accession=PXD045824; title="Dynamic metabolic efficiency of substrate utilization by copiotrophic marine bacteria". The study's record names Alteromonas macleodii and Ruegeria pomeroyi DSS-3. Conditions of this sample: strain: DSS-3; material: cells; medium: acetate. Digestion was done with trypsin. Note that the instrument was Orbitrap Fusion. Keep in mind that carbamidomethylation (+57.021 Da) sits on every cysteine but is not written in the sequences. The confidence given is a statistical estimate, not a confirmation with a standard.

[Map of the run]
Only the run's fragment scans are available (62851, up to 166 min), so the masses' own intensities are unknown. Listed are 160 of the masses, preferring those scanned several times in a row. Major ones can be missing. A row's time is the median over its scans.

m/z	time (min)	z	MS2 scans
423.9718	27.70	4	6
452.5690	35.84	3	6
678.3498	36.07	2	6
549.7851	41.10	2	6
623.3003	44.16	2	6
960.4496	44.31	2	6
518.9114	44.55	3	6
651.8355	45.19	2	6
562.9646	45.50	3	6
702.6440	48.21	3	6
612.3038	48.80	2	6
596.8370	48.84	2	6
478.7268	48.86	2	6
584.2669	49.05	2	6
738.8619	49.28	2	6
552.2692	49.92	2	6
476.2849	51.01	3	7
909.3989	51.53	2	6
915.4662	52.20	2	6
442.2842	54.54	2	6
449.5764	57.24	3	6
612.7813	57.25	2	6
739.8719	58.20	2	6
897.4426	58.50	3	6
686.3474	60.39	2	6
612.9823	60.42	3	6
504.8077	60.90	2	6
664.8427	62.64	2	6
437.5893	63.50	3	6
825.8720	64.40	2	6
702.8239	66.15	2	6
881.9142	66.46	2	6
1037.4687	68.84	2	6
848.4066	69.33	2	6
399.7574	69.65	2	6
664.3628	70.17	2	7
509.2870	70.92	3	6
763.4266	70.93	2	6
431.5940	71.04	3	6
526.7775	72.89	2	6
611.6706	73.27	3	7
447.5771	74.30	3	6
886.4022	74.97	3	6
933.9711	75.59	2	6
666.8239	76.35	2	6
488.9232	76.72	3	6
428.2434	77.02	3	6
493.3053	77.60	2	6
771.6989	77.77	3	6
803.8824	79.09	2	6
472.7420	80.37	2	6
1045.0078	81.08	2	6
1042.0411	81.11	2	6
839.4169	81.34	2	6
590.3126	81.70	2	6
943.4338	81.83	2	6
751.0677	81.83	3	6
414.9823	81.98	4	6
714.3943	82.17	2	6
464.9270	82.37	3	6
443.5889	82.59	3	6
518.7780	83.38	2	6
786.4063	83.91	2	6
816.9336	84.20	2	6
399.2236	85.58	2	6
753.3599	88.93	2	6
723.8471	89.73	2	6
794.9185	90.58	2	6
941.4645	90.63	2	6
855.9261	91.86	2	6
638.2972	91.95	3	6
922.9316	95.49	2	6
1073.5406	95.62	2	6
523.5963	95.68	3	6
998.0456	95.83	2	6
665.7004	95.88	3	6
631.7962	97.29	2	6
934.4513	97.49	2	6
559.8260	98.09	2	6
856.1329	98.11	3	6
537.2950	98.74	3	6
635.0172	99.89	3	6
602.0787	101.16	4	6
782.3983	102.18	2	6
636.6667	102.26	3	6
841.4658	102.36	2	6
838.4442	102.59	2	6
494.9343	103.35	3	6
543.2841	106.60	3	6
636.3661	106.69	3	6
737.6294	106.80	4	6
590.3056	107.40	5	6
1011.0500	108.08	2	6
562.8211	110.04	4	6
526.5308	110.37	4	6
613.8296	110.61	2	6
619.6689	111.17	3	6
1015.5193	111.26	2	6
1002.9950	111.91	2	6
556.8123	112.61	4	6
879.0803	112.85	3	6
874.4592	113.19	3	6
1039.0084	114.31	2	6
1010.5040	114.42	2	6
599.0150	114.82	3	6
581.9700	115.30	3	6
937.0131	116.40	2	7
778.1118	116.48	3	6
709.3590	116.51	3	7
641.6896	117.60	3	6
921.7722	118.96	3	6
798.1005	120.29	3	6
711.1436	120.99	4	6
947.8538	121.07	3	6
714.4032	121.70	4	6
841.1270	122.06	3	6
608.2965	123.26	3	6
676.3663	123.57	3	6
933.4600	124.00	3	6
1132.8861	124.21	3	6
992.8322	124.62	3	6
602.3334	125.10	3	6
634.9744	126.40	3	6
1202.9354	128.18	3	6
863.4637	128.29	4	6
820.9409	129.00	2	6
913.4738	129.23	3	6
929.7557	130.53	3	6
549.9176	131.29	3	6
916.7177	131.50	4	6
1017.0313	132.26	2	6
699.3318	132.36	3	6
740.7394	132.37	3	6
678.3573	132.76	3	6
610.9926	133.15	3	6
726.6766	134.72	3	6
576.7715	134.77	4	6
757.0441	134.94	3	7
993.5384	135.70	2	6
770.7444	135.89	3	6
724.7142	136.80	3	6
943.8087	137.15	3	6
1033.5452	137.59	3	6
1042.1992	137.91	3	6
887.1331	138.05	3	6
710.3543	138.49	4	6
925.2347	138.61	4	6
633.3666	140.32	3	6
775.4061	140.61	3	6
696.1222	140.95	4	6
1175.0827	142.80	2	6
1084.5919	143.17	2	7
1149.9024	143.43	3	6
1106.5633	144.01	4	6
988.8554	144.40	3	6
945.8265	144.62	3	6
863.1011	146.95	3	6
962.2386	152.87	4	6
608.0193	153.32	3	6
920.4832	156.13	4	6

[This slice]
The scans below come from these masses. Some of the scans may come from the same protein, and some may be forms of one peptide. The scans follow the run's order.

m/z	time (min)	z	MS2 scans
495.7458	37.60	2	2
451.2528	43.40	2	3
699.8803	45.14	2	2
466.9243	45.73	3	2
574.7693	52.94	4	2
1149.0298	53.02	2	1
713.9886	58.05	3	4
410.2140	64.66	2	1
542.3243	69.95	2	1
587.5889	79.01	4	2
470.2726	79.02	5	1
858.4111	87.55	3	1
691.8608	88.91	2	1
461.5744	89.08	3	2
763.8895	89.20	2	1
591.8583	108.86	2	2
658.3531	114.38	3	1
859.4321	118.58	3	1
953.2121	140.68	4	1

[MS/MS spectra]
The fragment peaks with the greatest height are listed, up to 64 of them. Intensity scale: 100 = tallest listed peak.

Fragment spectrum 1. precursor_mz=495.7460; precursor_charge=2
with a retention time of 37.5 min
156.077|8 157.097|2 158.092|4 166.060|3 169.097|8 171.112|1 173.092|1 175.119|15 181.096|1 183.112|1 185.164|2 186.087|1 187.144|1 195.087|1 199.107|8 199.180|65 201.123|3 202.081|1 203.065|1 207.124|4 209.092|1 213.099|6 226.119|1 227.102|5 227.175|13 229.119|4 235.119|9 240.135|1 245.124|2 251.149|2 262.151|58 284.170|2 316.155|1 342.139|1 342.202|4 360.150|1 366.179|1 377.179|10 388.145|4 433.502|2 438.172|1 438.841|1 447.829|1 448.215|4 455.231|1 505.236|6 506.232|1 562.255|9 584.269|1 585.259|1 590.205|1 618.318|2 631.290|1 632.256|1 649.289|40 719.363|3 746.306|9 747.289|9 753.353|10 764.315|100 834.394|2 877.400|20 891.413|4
Top candidate: LLDSNADSR
Match probability: 0.99
Protein: Adenylate/guanylate cyclase (SPO0688, Q5LVL2)
Fragment ions: 158.092 is y1-NH3+ | 175.119 is y1+ | 186.087 is internal NA | 199.180 is a2+ | 201.123 is internal LD-CO | 202.081 is internal SN | 203.065 is internal DS | 227.175 is b2+ | 229.119 is internal LD | 245.124 is y2-NH3+ | 262.151 is y2+ | 342.202 is b3+ | 360.150 is y3-NH3+ | 377.179 is y3+ | 388.145 is internal DSNA | 448.215 is y4+ | 562.255 is y5+ | 632.256 is y6-NH3+ | 649.289 is y6+ | 746.306 is y7-H2O+ | 747.289 is y7-NH3+ | 764.315 is y7+ | 877.400 is y8+
Likely interfering peptide: VGDTITNDR (2+, m/z 495.75): 157.097 is b2+ | 505.236 is y4+ | 618.318 is y5+ | 719.363 is y6+ | 834.394 is y7+ | 891.413 is y8+

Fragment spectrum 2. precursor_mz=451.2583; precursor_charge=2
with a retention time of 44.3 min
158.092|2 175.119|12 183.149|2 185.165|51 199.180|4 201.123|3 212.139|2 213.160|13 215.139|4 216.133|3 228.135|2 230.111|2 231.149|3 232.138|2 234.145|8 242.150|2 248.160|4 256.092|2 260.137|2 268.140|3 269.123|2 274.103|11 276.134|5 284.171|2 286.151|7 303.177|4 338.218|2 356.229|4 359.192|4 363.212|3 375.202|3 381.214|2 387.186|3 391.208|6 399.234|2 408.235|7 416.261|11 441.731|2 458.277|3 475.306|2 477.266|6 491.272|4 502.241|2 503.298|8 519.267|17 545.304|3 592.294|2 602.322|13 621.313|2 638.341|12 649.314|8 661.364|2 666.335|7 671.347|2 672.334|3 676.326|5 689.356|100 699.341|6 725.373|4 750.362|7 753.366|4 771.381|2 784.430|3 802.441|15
Top candidate: VLSGEIQR
Match probability: 0.99
Protein: Adenylate/guanylate cyclase (SPO0688, Q5LVL2)
Fragment ions: 158.092 is y1-NH3+ | 175.119 is y1+ | 185.165 is a2+ | 201.123 is internal LS | 213.160 is b2+ | 242.150 is internal IQ | 256.092 is internal SGE-H2O | 274.103 is internal SGE | 286.151 is y2-NH3+ | 303.177 is y2+ | 387.186 is internal LSGE | 399.234 is y3-NH3+ | 416.261 is y3+ | 545.304 is y4+ | 602.322 is y5+ | 671.347 is y6-H2O+ | 672.334 is y6-NH3+ | 689.356 is y6+ | 784.430 is y7-H2O+ | 802.441 is y7+
Likely interfering peptide: RSFQFSK (2+, m/z 450.24): 234.145 is y2+ | 381.214 is y3+ | 391.208 is b3+ | 519.267 is b4+ | 666.335 is b5+ | 753.366 is b6+

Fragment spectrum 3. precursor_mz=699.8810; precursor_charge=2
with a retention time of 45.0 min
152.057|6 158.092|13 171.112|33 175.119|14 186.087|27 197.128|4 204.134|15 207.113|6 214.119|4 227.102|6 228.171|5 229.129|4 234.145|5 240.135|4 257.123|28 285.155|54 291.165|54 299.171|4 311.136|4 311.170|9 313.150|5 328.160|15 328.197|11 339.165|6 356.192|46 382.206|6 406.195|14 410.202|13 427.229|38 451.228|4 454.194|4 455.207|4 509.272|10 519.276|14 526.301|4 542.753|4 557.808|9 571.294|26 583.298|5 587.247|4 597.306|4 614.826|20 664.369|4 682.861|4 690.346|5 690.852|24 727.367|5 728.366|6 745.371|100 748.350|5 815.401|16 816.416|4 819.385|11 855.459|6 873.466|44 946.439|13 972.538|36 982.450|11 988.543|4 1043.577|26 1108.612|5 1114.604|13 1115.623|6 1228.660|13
Top candidate: AVNAAVKPEIDSGK
Match probability: 0.99
Protein: BolA family protein (SPO1869, Q5LS99)
Fragment ions: 158.092 is internal NA-CO | 171.112 is b2+ | 186.087 is internal NA | 204.134 is y2+ | 214.119 is internal VN | 227.102 is internal PE | 228.171 is internal VK | 257.123 is internal NAA | 285.155 is b3+ | 291.165 is y3+ | 328.197 is a4+ | 339.165 is b4-NH3+ | 356.192 is b4+ | 406.195 is y4+ | 410.202 is b5-NH3+ | 427.229 is b5+ | 509.272 is b6-NH3+ | 519.276 is y5+ | 526.301 is b6+ | 557.808 is y11++ | 614.826 is y12++ | 664.369 is y13++ | 727.367 is y7-H2O+ | 745.371 is y7+ | 855.459 is y8-H2O+ | 873.466 is y8+ | 972.538 is y9+ | 1043.577 is y10+ | 1108.612 is b11+ | 1114.604 is y11+ | 1228.660 is y12+

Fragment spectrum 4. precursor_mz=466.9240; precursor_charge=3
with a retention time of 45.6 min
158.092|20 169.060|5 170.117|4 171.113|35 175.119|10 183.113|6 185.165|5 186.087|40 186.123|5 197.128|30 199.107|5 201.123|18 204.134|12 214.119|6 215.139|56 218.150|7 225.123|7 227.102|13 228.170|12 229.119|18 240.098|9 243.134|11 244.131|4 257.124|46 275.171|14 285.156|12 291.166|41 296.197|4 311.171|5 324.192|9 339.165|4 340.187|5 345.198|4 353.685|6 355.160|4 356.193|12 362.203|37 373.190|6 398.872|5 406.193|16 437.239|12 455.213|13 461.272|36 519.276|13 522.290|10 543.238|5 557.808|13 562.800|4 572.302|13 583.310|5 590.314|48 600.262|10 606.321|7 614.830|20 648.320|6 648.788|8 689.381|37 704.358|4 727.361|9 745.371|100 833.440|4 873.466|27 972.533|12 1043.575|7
Same neutral mass as scan 3, at another charge. Recurring here: scan 3's y4+, y5+, y7+, y8+, y9+, y10+, y11++ and y12++.
Top candidate: AVNAAVKPEIDSGK
Match probability: 0.99
Protein: BolA family protein (SPO1869, Q5LS99)
Fragment ions: 171.113 is b2+ | 186.123 is y2-H2O+ | 204.134 is y2+ | 257.124 is internal NAA | 285.156 is b3+ | 291.166 is y3+ | 339.165 is b4-NH3+ | 340.187 is internal PEI | 356.193 is b4+ | 373.190 is y7++ | 406.193 is y4+ | 437.239 is y8++ | 455.213 is internal PEID | 519.276 is y5+ | 522.290 is y10++ | 557.808 is y11++ | 606.321 is y12-NH3++ | 614.830 is y12++ | 648.320 is y6+ | 727.361 is y7-H2O+ | 745.371 is y7+ | 873.466 is y8+ | 972.533 is y9+ | 1043.575 is y10+
Likely interfering peptide: EIVEVSGAK (2+, m/z 466.26): 218.150 is y2+ | 243.134 is b2+ | 275.171 is y3+ | 362.203 is y4+ | 461.272 is y5+ | 590.314 is y6+ | 689.381 is y7+

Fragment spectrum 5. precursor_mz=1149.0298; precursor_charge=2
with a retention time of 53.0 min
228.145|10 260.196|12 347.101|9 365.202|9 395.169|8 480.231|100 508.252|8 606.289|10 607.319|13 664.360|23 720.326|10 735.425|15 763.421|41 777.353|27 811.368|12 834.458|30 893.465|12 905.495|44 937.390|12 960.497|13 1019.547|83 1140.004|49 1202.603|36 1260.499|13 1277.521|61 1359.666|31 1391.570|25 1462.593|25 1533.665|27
Top candidate: RAHDALVAANPNECGNCGELK at M+1
Match probability: 0.99
Protein: Large ribosomal subunit protein bL32 (rpmF, Q5LQJ7)
Fragment ions: 228.145 is b2+ | 260.196 is y2+ | 347.101 is internal ECG | 365.202 is b3+ | 395.169 is internal AHDA | 480.231 is b4+ | 606.289 is y5+ | 664.360 is b6+ | 720.326 is y6+ | 735.425 is a7+ | 763.421 is b7+ | 777.353 is y7+ | 834.458 is b8+ | 905.495 is b9+ | 937.390 is y8+ | 1019.547 is b10+ | 1140.004 is prec-NH3++ | 1260.499 is y11-NH3+ | 1277.521 is y11+ | 1359.666 is b13+ | 1391.570 is y12+ | 1462.593 is y13+ | 1533.665 is y14+

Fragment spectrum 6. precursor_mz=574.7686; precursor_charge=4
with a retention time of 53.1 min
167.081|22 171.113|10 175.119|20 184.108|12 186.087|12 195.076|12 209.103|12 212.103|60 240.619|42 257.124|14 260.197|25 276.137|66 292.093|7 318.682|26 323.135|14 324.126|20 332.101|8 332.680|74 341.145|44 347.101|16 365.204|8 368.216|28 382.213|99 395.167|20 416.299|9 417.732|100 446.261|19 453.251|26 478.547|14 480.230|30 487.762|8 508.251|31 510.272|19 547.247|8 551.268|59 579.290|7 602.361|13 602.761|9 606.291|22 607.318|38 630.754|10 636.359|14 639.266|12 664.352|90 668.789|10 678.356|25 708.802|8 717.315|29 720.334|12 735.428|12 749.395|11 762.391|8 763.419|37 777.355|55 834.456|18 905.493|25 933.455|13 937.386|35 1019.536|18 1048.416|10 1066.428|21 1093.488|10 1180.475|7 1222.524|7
Top candidate: RAHDALVAANPNECGNCGELK
Match probability: 0.99
Protein: Large ribosomal subunit protein bL32 (rpmF, Q5LQJ7)
Fragment ions: 171.113 is internal VA | 184.108 is internal NP-CO | 186.087 is internal AN | 209.103 is internal AH | 212.103 is internal NP | 240.619 is b4++ | 257.124 is internal AAN | 260.197 is y2+ | 276.137 is b5++ | 323.135 is internal PNE-H2O | 332.101 is internal CGN | 332.680 is b6++ | 341.145 is internal PNE | 347.101 is internal ECG | 365.204 is b3+ | 382.213 is b7++ | 395.167 is internal AHDA | 417.732 is b8++ | 446.261 is y4+ | 453.251 is b9++ | 480.230 is b4+ | 510.272 is b10++ | 551.268 is b5+ | 606.291 is y5+ | 630.754 is y11-NH3++ | 636.359 is a6+ | 639.266 is y11++ | 664.352 is b6+ | 717.315 is b20+++ | 720.334 is y6+ | 735.428 is a7+ | 763.419 is b7+ | 777.355 is y7+ | 834.456 is b8+ | 905.493 is b9+ | 937.386 is y8+ | 1019.536 is b10+ | 1048.416 is y9-H2O+ | 1066.428 is y9+ | 1180.475 is y10+

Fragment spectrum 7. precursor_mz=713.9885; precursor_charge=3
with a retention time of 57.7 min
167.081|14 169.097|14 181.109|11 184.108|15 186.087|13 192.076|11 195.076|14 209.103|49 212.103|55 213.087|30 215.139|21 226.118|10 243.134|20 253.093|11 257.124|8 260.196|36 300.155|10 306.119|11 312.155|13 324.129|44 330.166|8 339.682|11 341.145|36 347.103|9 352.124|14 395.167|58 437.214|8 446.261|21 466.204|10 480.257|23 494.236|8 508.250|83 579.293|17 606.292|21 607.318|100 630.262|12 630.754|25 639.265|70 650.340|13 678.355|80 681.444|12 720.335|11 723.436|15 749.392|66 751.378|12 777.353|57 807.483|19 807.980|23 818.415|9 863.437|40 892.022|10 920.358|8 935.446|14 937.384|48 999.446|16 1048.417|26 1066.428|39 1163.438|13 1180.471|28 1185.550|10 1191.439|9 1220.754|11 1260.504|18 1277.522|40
Against scan 6, the neutral mass is about 156.10 Da lighter. Recurring here: that scan's y4+, y5+, y6+, y7+, y8+, y9+, y10+ and y11++. Moved by the same mass: that scan's b3+ to 209.103 (b2+ here), b4+ to 324.129 (b3+ here), b5+ to 395.167 (b4+ here), b6+ to 508.250 (b5+ here), b7+ to 607.318 (b6+ here).
Top candidate: AHDALVAANPNECGNCGELK
Match probability: 0.99
Protein: Large ribosomal subunit protein bL32 (rpmF, Q5LQJ7)
Fragment ions: 181.109 is a2+ | 184.108 is internal NP-CO | 186.087 is internal AN | 209.103 is b2+ | 212.103 is internal NP | 215.139 is internal EL-CO | 243.134 is internal EL | 253.093 is internal HD | 257.124 is internal AAN | 260.196 is y2+ | 300.155 is internal DAL | 306.119 is b3-H2O+ | 324.129 is b3+ | 339.682 is b7++ | 341.145 is internal PNE | 347.103 is internal ECG | 395.167 is b4+ | 437.214 is internal HDAL | 446.261 is y4+ | 480.257 is a5+ | 508.250 is b5+ | 606.292 is y5+ | 607.318 is b6+ | 630.262 is y11-H2O++ | 630.754 is y11-NH3++ | 639.265 is y11++ | 678.355 is b7+ | 720.335 is y6+ | 749.392 is b8+ | 777.353 is y7+ | 863.437 is b9+ | 920.358 is y8-NH3+ | 937.384 is y8+ | 1048.417 is y9-H2O+ | 1066.428 is y9+ | 1163.438 is y10-NH3+ | 1180.471 is y10+ | 1260.504 is y11-NH3+ | 1277.522 is y11+

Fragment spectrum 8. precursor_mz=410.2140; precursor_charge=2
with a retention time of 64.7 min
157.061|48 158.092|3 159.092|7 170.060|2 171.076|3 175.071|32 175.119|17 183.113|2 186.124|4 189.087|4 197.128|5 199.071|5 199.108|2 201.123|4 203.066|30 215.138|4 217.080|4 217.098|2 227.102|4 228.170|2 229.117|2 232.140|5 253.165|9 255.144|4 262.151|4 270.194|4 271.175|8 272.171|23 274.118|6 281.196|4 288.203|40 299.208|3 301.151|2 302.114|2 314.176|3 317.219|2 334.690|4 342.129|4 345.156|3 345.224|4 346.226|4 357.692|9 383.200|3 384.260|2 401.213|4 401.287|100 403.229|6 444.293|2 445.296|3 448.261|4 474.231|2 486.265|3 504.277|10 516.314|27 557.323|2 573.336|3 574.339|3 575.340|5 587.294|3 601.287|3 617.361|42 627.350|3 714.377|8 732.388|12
Top candidate: SDTDLRL
Match probability: 0.99
Protein: Adenylate/guanylate cyclase (SPO0688, Q5LVL2)
Fragment ions: 175.071 is a2+ | 189.087 is internal DT-CO | 199.071 is internal DT-H2O | 201.123 is internal DL-CO | 203.066 is b2+ | 217.080 is internal DT | 229.117 is internal DL | 270.194 is y2-H2O+ | 271.175 is y2-NH3+ | 288.203 is y2+ | 357.692 is y6-H2O++ | 384.260 is y3-NH3+ | 401.213 is prec-H2O++ | 401.287 is y3+ | 486.265 is internal TDLR | 516.314 is y4+ | 617.361 is y5+ | 714.377 is y6-H2O+ | 732.388 is y6+

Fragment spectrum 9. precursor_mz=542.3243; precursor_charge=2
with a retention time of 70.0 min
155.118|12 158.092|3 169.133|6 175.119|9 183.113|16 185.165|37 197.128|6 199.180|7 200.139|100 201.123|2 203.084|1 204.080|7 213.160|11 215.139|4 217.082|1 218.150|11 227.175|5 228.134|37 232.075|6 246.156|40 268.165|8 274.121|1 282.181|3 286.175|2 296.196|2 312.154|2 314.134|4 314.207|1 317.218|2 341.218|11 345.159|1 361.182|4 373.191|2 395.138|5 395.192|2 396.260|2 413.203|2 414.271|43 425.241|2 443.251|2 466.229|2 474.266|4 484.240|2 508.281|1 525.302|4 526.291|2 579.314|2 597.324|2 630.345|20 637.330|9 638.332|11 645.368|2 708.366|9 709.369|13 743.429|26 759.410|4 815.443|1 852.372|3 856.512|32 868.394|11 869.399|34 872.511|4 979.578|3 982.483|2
Top candidate: NIILSEPVAK
Match probability: 0.99
Protein: Adenylate/guanylate cyclase (SPO0688, Q5LVL2)
Fragment ions: 169.133 is internal PV-CO | 197.128 is internal PV | 199.180 is internal II-CO | 200.139 is a2+ | 201.123 is y2-NH3+ | 217.082 is internal SE | 218.150 is y2+ | 227.175 is internal II | 228.134 is b2+ | 268.165 is internal PVA | 296.196 is internal ILS-H2O | 314.134 is internal SEP | 314.207 is internal ILS | 317.218 is y3+ | 341.218 is b3+ | 396.260 is y4-H2O+ | 413.203 is internal SEPV | 414.271 is y4+ | 443.251 is internal ILSE | 525.302 is y5-H2O+ | 526.291 is y5-NH3+ | 630.345 is y6+ | 743.429 is y7+ | 856.512 is y8+
Likely interfering peptide: VICAYLDAR (2+, m/z 540.78): 175.119 is y1+ | 213.160 is b2+ | 246.156 is y2+ | 361.182 is y3+ | 373.191 is b3+ | 474.266 is y4+ | 637.330 is y5+ | 708.366 is y6+ | 868.394 is y7+

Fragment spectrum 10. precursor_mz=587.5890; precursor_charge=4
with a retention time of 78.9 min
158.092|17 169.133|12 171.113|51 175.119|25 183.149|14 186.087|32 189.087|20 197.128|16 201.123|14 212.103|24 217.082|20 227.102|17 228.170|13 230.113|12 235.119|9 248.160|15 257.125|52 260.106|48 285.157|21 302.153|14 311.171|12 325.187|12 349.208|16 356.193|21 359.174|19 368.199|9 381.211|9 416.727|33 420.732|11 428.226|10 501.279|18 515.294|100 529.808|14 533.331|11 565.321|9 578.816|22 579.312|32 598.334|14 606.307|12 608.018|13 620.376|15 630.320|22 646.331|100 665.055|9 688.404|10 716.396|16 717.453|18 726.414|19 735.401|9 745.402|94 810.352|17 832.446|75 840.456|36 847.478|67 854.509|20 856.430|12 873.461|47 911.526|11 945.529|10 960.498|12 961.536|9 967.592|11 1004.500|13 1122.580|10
Relative to scan 4, this peptide measures about 948.58 Da heavier. Recurring here: scan 4's b2+, b3+ and b4+. Moved by the same mass, divided by the ion's charge: that scan's y7++ to 847.478 (y16++ here), y8++ to 911.526 (y17++ here).
Top candidate: AVNAAVKPEIDSGKLHALALTTK
Match probability: 0.99
Protein: BolA family protein (SPO1869, Q5LS99)
Fragment ions: 171.113 is b2+ | 248.160 is y2+ | 257.125 is internal NAA | 285.157 is b3+ | 349.208 is y3+ | 356.193 is b4+ | 533.331 is y5+ | 565.321 is y16+++ | 608.018 is y17+++ | 620.376 is y12++ | 688.404 is y20+++ | 717.453 is y7+ | 726.414 is y21+++ | 847.478 is y16++ | 854.509 is y8+ | 911.526 is y17++ | 967.592 is y9+

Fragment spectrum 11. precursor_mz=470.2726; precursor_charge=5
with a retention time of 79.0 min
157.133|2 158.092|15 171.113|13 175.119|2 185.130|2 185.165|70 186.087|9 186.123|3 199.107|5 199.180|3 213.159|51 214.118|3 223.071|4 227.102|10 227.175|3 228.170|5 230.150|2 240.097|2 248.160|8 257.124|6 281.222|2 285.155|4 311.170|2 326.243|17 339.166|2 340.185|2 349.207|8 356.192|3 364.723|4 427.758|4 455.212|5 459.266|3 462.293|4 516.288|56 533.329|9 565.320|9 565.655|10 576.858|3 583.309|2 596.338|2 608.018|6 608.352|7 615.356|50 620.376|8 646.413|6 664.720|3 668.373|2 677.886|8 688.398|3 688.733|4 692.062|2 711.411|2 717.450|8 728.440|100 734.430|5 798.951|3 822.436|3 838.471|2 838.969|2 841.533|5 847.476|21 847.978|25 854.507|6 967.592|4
Same neutral mass as scan 10, at another charge and at about the same time. Shared peaks include scan 10's y7+, y8+, y9+, y12++, y16++, y16+++, y17+++ and y20+++.
Top candidate: AVNAAVKPEIDSGKLHALALTTK
Match probability: 0.99
Protein: BolA family protein (SPO1869, Q5LS99)
Fragment ions: 171.113 is b2+ | 230.150 is y2-H2O+ | 248.160 is y2+ | 257.124 is internal NAA | 285.155 is b3+ | 339.166 is b4-NH3+ | 340.185 is internal PEI | 349.207 is y3+ | 356.192 is b4+ | 427.758 is y8++ | 455.212 is internal PEID | 462.293 is y4+ | 533.329 is y5+ | 565.320 is y16+++ | 565.655 is y16+++ M+1 | 576.858 is y11++ | 608.018 is y17+++ | 608.352 is y17+++ M+1 | 620.376 is y12++ | 646.413 is y6+ | 664.720 is y19+++ | 677.886 is y13++ | 688.398 is y20+++ | 688.733 is y20+++ M+1 | 717.450 is y7+ | 734.430 is y14++ | 798.951 is y15++ | 838.471 is y16-H2O++ | 838.969 is y16-NH3++ | 847.476 is y16++ | 847.978 is y16++ M+1 | 854.507 is y8+ | 967.592 is y9+

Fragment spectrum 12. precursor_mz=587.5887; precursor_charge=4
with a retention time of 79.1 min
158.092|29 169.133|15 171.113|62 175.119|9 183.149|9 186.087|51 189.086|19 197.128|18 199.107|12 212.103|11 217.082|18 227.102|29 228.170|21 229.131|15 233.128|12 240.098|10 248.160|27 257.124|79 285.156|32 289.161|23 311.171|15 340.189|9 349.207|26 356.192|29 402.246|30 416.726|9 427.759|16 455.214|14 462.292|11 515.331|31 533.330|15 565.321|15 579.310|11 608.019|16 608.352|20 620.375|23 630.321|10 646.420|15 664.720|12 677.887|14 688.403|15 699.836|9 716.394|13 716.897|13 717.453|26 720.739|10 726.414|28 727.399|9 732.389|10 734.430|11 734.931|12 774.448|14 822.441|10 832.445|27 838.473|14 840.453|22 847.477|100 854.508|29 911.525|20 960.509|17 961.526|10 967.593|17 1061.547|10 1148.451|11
The same neutral mass as scan 11, at another charge and at about the same time. Shared peaks include that scan's y12++, y13++, y14++, y16++, y16+++, y17+++, y19+++ and y20+++.
Top candidate: AVNAAVKPEIDSGKLHALALTTK
Match probability: 0.99
Protein: BolA family protein (SPO1869, Q5LS99)
Fragment ions: 158.092 is internal NA-CO | 171.113 is b2+ | 186.087 is internal NA | 199.107 is internal PE-CO | 227.102 is internal PE | 228.170 is internal VK | 248.160 is y2+ | 257.124 is internal NAA | 285.156 is b3+ | 340.189 is internal PEI | 349.207 is y3+ | 356.192 is b4+ | 427.759 is y8++ | 455.214 is internal PEID | 462.292 is y4+ | 533.330 is y5+ | 565.321 is y16+++ | 608.019 is y17+++ | 608.352 is y17+++ M+1 | 620.375 is y12++ | 664.720 is y19+++ | 677.887 is y13++ | 688.403 is y20+++ | 717.453 is y7+ | 726.414 is y21+++ | 734.430 is y14++ | 734.931 is y14++ M+1 | 838.473 is y16-H2O++ | 847.477 is y16++ | 854.508 is y8+ | 911.525 is y17++ | 967.593 is y9+
Likely interfering peptide: GMDKLSGGDGDDVLLGGR (3+, m/z 587.95): 175.119 is y1+ | 289.161 is y3+ | 402.246 is y4+ | 515.331 is y5+ | 1148.451 is b12+

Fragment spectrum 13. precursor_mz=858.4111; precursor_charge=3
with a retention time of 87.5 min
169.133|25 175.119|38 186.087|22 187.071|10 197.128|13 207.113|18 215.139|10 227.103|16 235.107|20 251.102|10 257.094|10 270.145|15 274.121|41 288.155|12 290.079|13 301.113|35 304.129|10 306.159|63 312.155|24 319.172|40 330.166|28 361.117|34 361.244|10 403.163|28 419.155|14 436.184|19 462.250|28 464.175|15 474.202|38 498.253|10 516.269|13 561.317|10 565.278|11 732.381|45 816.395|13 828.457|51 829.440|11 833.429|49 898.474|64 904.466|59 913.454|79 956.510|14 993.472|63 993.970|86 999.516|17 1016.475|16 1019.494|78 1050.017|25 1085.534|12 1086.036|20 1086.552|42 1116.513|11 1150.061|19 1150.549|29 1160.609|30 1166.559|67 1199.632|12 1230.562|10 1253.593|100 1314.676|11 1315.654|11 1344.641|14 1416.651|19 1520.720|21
Top candidate: unknown

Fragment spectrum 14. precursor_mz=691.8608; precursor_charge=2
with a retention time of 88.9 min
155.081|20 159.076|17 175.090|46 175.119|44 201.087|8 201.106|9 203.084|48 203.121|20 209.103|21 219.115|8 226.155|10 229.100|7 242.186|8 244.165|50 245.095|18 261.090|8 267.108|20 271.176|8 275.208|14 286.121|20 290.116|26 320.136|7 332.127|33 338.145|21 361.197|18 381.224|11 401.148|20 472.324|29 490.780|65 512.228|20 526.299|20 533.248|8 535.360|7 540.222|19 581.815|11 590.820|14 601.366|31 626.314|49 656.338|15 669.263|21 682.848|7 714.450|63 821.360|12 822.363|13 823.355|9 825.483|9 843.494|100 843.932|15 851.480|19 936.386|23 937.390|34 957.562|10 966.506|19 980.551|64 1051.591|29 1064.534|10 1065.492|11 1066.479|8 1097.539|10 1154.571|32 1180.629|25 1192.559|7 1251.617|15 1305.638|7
Top candidate: AMEAHEIEALIR
Match probability: 0.99
Protein: BolA family protein (SPO1869, Q5LS99)
Fragment ions: 175.090 is a2+ | 175.119 is y1+ | 201.087 is internal EA | 203.084 is b2+ | 209.103 is internal AH | 261.090 is internal ME | 267.108 is internal HE | 271.176 is y2-NH3+ | 320.136 is internal EAH-H2O | 332.127 is b3+ | 338.145 is internal EAH | 472.324 is y4+ | 490.780 is y8++ | 512.228 is a5+ | 526.299 is y9++ | 540.222 is b5+ | 581.815 is y10-H2O++ | 590.820 is y10++ | 601.366 is y5+ | 656.338 is y11++ | 669.263 is b6+ | 682.848 is prec-H2O++ | 714.450 is y6+ | 825.483 is y7-H2O+ | 843.494 is y7+ | 980.551 is y8+ | 1051.591 is y9+ | 1180.629 is y10+

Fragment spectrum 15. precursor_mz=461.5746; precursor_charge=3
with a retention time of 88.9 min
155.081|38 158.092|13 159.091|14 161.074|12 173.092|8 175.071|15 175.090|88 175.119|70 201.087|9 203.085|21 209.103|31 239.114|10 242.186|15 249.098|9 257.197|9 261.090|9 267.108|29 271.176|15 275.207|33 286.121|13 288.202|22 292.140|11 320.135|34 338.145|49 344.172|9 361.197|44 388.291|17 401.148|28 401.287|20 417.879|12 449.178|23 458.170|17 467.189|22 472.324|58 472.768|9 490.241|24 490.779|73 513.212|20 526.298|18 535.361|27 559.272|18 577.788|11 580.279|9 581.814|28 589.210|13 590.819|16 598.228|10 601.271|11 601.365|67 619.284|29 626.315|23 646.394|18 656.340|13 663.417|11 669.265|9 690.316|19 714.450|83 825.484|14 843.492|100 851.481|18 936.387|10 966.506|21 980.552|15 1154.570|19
The same neutral mass as scan 14, in a different charge state and at about the same time. Shared peaks include that scan's y5+, y6+, y7+, y8+, y8++, y9++, y10++ and y11++.
Top candidate: AMEAHEIEALIR
Match probability: 0.99
Protein: BolA family protein (SPO1869, Q5LS99)
Fragment ions: 158.092 is y1-NH3+ | 173.092 is internal EA-CO | 175.090 is a2+ | 175.119 is y1+ | 201.087 is internal EA | 203.085 is b2+ | 209.103 is internal AH | 239.114 is internal HE-CO | 249.098 is internal HE-H2O | 261.090 is internal ME | 267.108 is internal HE | 271.176 is y2-NH3+ | 288.202 is y2+ | 320.135 is internal EAH-H2O | 338.145 is internal EAH | 401.287 is y3+ | 467.189 is internal EAHE | 472.324 is y4+ | 490.779 is y8++ | 526.298 is y9++ | 581.814 is y10-H2O++ | 590.819 is y10++ | 601.365 is y5+ | 656.340 is y11++ | 669.265 is b6+ | 714.450 is y6+ | 825.484 is y7-H2O+ | 843.492 is y7+ | 980.552 is y8+
Likely interfering peptide: MPGMDGMQFLKK (3+, m/z 461.56): 275.207 is y2+ | 286.121 is b3+ | 388.291 is y3+ | 535.361 is y4+ | 589.210 is b6+ | 663.417 is y5+ | 851.481 is y7+ | 966.506 is y8+ | 1154.570 is y10+

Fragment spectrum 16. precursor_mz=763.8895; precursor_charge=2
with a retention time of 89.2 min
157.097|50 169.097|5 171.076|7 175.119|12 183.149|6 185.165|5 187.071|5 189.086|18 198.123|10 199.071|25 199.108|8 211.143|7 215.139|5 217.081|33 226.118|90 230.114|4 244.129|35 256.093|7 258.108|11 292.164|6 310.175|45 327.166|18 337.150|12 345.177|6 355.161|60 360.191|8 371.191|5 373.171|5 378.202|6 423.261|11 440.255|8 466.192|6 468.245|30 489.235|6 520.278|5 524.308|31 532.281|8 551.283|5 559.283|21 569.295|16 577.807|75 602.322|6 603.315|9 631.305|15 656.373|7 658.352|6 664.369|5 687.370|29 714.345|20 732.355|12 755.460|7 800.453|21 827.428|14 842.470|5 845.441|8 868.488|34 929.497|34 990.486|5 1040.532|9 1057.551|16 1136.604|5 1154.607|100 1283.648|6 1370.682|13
Top candidate: GVSEPQELYTIYK
Match probability: 0.99
Protein: Adenylate/guanylate cyclase (SPO0688, Q5LVL2)
Fragment ions: 157.097 is b2+ | 189.086 is internal SE-CO | 199.071 is internal SE-H2O | 215.139 is internal TI | 217.081 is internal SE | 226.118 is b3-H2O+ | 230.114 is internal QE-CO | 244.129 is b3+ | 258.108 is internal QE | 292.164 is y2-H2O+ | 310.175 is y2+ | 345.177 is a4+ | 355.161 is b4-H2O+ | 360.191 is internal LYT-H2O | 371.191 is internal QEL | 373.171 is b4+ | 378.202 is internal LYT | 423.261 is y3+ | 468.245 is internal PQEL | 520.278 is y8-H2O++ | 524.308 is y4+ | 569.295 is y9-NH3++ | 577.807 is y9++ | 631.305 is internal PQELY | 687.370 is y5+ | 732.355 is internal PQELYT | 800.453 is y6+ | 929.497 is y7+ | 1040.532 is y8-NH3+ | 1057.551 is y8+ | 1136.604 is y9-H2O+ | 1154.607 is y9+ | 1283.648 is y10+ | 1370.682 is y11+

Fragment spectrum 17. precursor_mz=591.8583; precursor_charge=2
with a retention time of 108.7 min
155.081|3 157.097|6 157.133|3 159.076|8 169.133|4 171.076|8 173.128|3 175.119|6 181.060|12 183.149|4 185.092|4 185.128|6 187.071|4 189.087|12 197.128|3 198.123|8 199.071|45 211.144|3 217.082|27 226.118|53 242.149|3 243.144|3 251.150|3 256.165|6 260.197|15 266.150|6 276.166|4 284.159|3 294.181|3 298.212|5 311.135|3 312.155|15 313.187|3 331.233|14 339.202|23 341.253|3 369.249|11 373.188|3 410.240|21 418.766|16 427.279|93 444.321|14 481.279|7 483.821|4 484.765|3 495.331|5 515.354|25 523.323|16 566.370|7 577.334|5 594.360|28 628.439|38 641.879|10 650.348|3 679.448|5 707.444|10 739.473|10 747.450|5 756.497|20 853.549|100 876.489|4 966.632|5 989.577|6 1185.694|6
Top candidate: ESLPQLALALK
Match probability: 0.99
Protein: Adenylate/guanylate cyclase (SPO0688, Q5LVL2)
Fragment ions: 157.133 is internal LA-CO | 183.149 is internal LP-CO | 185.128 is internal LA | 189.087 is a2+ | 198.123 is internal PQ-CO | 199.071 is b2-H2O+ | 211.144 is internal LP | 217.082 is b2+ | 226.118 is internal PQ | 242.149 is internal QL | 256.165 is internal ALA | 260.197 is y2+ | 298.212 is internal LAL | 312.155 is b3-H2O+ | 313.187 is internal QLA | 331.233 is y3+ | 339.202 is internal LPQ | 369.249 is internal LALA | 410.240 is internal PQLA | 418.766 is y8-NH3++ | 427.279 is y8++ | 444.321 is y4+ | 483.821 is y9++ | 515.354 is y5+ | 523.323 is internal PQLAL | 594.360 is internal PQLALA | 628.439 is y6+ | 650.348 is b6-H2O+ | 739.473 is y7-NH3+ | 756.497 is y7+ | 853.549 is y8+ | 966.632 is y9+

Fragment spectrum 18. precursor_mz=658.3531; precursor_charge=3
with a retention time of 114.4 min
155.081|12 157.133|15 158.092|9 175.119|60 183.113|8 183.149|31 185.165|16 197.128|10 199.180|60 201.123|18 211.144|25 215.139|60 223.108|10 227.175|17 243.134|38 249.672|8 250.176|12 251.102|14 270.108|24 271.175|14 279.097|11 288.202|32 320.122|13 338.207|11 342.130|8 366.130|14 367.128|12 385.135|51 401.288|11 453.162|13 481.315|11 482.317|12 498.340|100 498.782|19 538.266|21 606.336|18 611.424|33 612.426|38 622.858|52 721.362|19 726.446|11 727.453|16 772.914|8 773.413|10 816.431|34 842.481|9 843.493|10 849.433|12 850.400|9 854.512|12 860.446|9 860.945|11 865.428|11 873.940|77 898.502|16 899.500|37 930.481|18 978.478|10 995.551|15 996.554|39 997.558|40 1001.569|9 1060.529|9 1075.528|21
Top candidate: LLDSNADSRFPLLNELR
Match probability: 0.99
Protein: Adenylate/guanylate cyclase (SPO0688, Q5LVL2)
Fragment ions: 158.092 is y1-NH3+ | 175.119 is y1+ | 199.180 is a2+ | 227.175 is b2+ | 271.175 is y2-NH3+ | 288.202 is y2+ | 622.858 is y10++ | 772.914 is y13++ | 773.413 is y13++ M+1 | 816.431 is y14++ | 854.512 is y7+ | 865.428 is y15-NH3++ | 873.940 is y15++ | 930.481 is y16++ | 1001.569 is y8+

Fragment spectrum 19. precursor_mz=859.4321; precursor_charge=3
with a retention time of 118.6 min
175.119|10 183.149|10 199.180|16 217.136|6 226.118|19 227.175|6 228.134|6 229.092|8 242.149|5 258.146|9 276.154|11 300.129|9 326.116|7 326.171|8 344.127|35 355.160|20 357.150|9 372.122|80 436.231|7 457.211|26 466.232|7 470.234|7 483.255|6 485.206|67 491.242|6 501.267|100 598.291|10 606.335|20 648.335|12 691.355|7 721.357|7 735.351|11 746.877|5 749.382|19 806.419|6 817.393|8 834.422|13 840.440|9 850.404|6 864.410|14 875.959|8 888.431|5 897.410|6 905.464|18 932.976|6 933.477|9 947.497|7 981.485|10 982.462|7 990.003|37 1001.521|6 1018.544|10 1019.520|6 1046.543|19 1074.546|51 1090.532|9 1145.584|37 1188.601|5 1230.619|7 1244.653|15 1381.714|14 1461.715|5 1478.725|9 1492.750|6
Top candidate: unidentified

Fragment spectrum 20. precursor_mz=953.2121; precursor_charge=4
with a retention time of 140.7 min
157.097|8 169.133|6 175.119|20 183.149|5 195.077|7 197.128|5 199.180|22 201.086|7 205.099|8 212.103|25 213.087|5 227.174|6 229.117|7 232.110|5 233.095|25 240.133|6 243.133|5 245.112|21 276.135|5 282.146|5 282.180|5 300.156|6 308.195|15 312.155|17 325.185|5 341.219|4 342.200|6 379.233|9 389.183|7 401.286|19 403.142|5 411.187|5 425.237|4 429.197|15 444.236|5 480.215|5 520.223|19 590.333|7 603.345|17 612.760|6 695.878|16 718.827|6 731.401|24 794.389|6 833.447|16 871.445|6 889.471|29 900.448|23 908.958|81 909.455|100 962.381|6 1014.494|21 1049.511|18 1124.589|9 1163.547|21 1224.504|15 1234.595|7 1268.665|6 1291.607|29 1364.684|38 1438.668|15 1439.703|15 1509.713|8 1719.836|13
Top candidate: no peptide assigned
Several fragments fit a peptide of similar m/z: TMMGVTSADMAQLVETLPNPPLAFGANCGTGASDILR (4+, m/z 952.46): 175.119 is y1+ | 233.095 is b2+ | 401.286 is y3+ | 520.223 is b5+ | 603.345 is y5+ | 731.401 is y7+ | 889.471 is y9+ | 1049.511 is y10+ | 1163.547 is y11+ | 1224.504 is b12+ | 1291.607 is y13+ | 1438.668 is y14+ | 1509.713 is y15+

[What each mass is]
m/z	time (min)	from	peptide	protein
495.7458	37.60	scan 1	LLDSNADSR	Adenylate/guanylate cyclase (Q5LVL2)
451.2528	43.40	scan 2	VLSGEIQR	Adenylate/guanylate cyclase (Q5LVL2)
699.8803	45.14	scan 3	AVNAAVKPEIDSGK	BolA family protein (Q5LS99)
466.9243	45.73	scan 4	AVNAAVKPEIDSGK	BolA family protein (Q5LS99)
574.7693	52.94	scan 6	RAHDALVAANPNECGNCGELK	rpmF
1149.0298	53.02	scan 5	RAHDALVAANPNECGNCGELK at M+1	rpmF
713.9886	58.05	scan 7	AHDALVAANPNECGNCGELK	rpmF
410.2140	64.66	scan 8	SDTDLRL	Adenylate/guanylate cyclase (Q5LVL2)
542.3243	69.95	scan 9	NIILSEPVAK	Adenylate/guanylate cyclase (Q5LVL2)
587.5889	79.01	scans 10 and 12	AVNAAVKPEIDSGKLHALALTTK	BolA family protein (Q5LS99)
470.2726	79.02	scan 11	AVNAAVKPEIDSGKLHALALTTK	BolA family protein (Q5LS99)
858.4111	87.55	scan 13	no label	-
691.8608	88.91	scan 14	AMEAHEIEALIR	BolA family protein (Q5LS99)
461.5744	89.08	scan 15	AMEAHEIEALIR	BolA family protein (Q5LS99)
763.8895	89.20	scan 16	GVSEPQELYTIYK	Adenylate/guanylate cyclase (Q5LVL2)
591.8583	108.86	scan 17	ESLPQLALALK	Adenylate/guanylate cyclase (Q5LVL2)
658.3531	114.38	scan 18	LLDSNADSRFPLLNELR	Adenylate/guanylate cyclase (Q5LVL2)
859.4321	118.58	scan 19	no label	-
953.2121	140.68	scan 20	no label	-

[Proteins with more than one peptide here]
- Scans 1, 2, 8, 9, 16, 17 and 18: 7 peptides of Adenylate/guanylate cyclase (SPO0688, Q5LVL2). These scans cover residues 112-128, 173-179, 182-192, 216-223, 372-381 and 400-412 of its 415 residues.
- Scans 3, 4, 10, 11, 12, 14 and 15: 3 peptides of BolA family protein (SPO1869, Q5LS99). These scans cover residues 2-13 and 53-75 of its 78 residues.
- Scans 5, 6 and 7: 2 peptides of Large ribosomal subunit protein bL32 (rpmF, Q5LQJ7). These scans cover residues 17-37 of its 68 residues.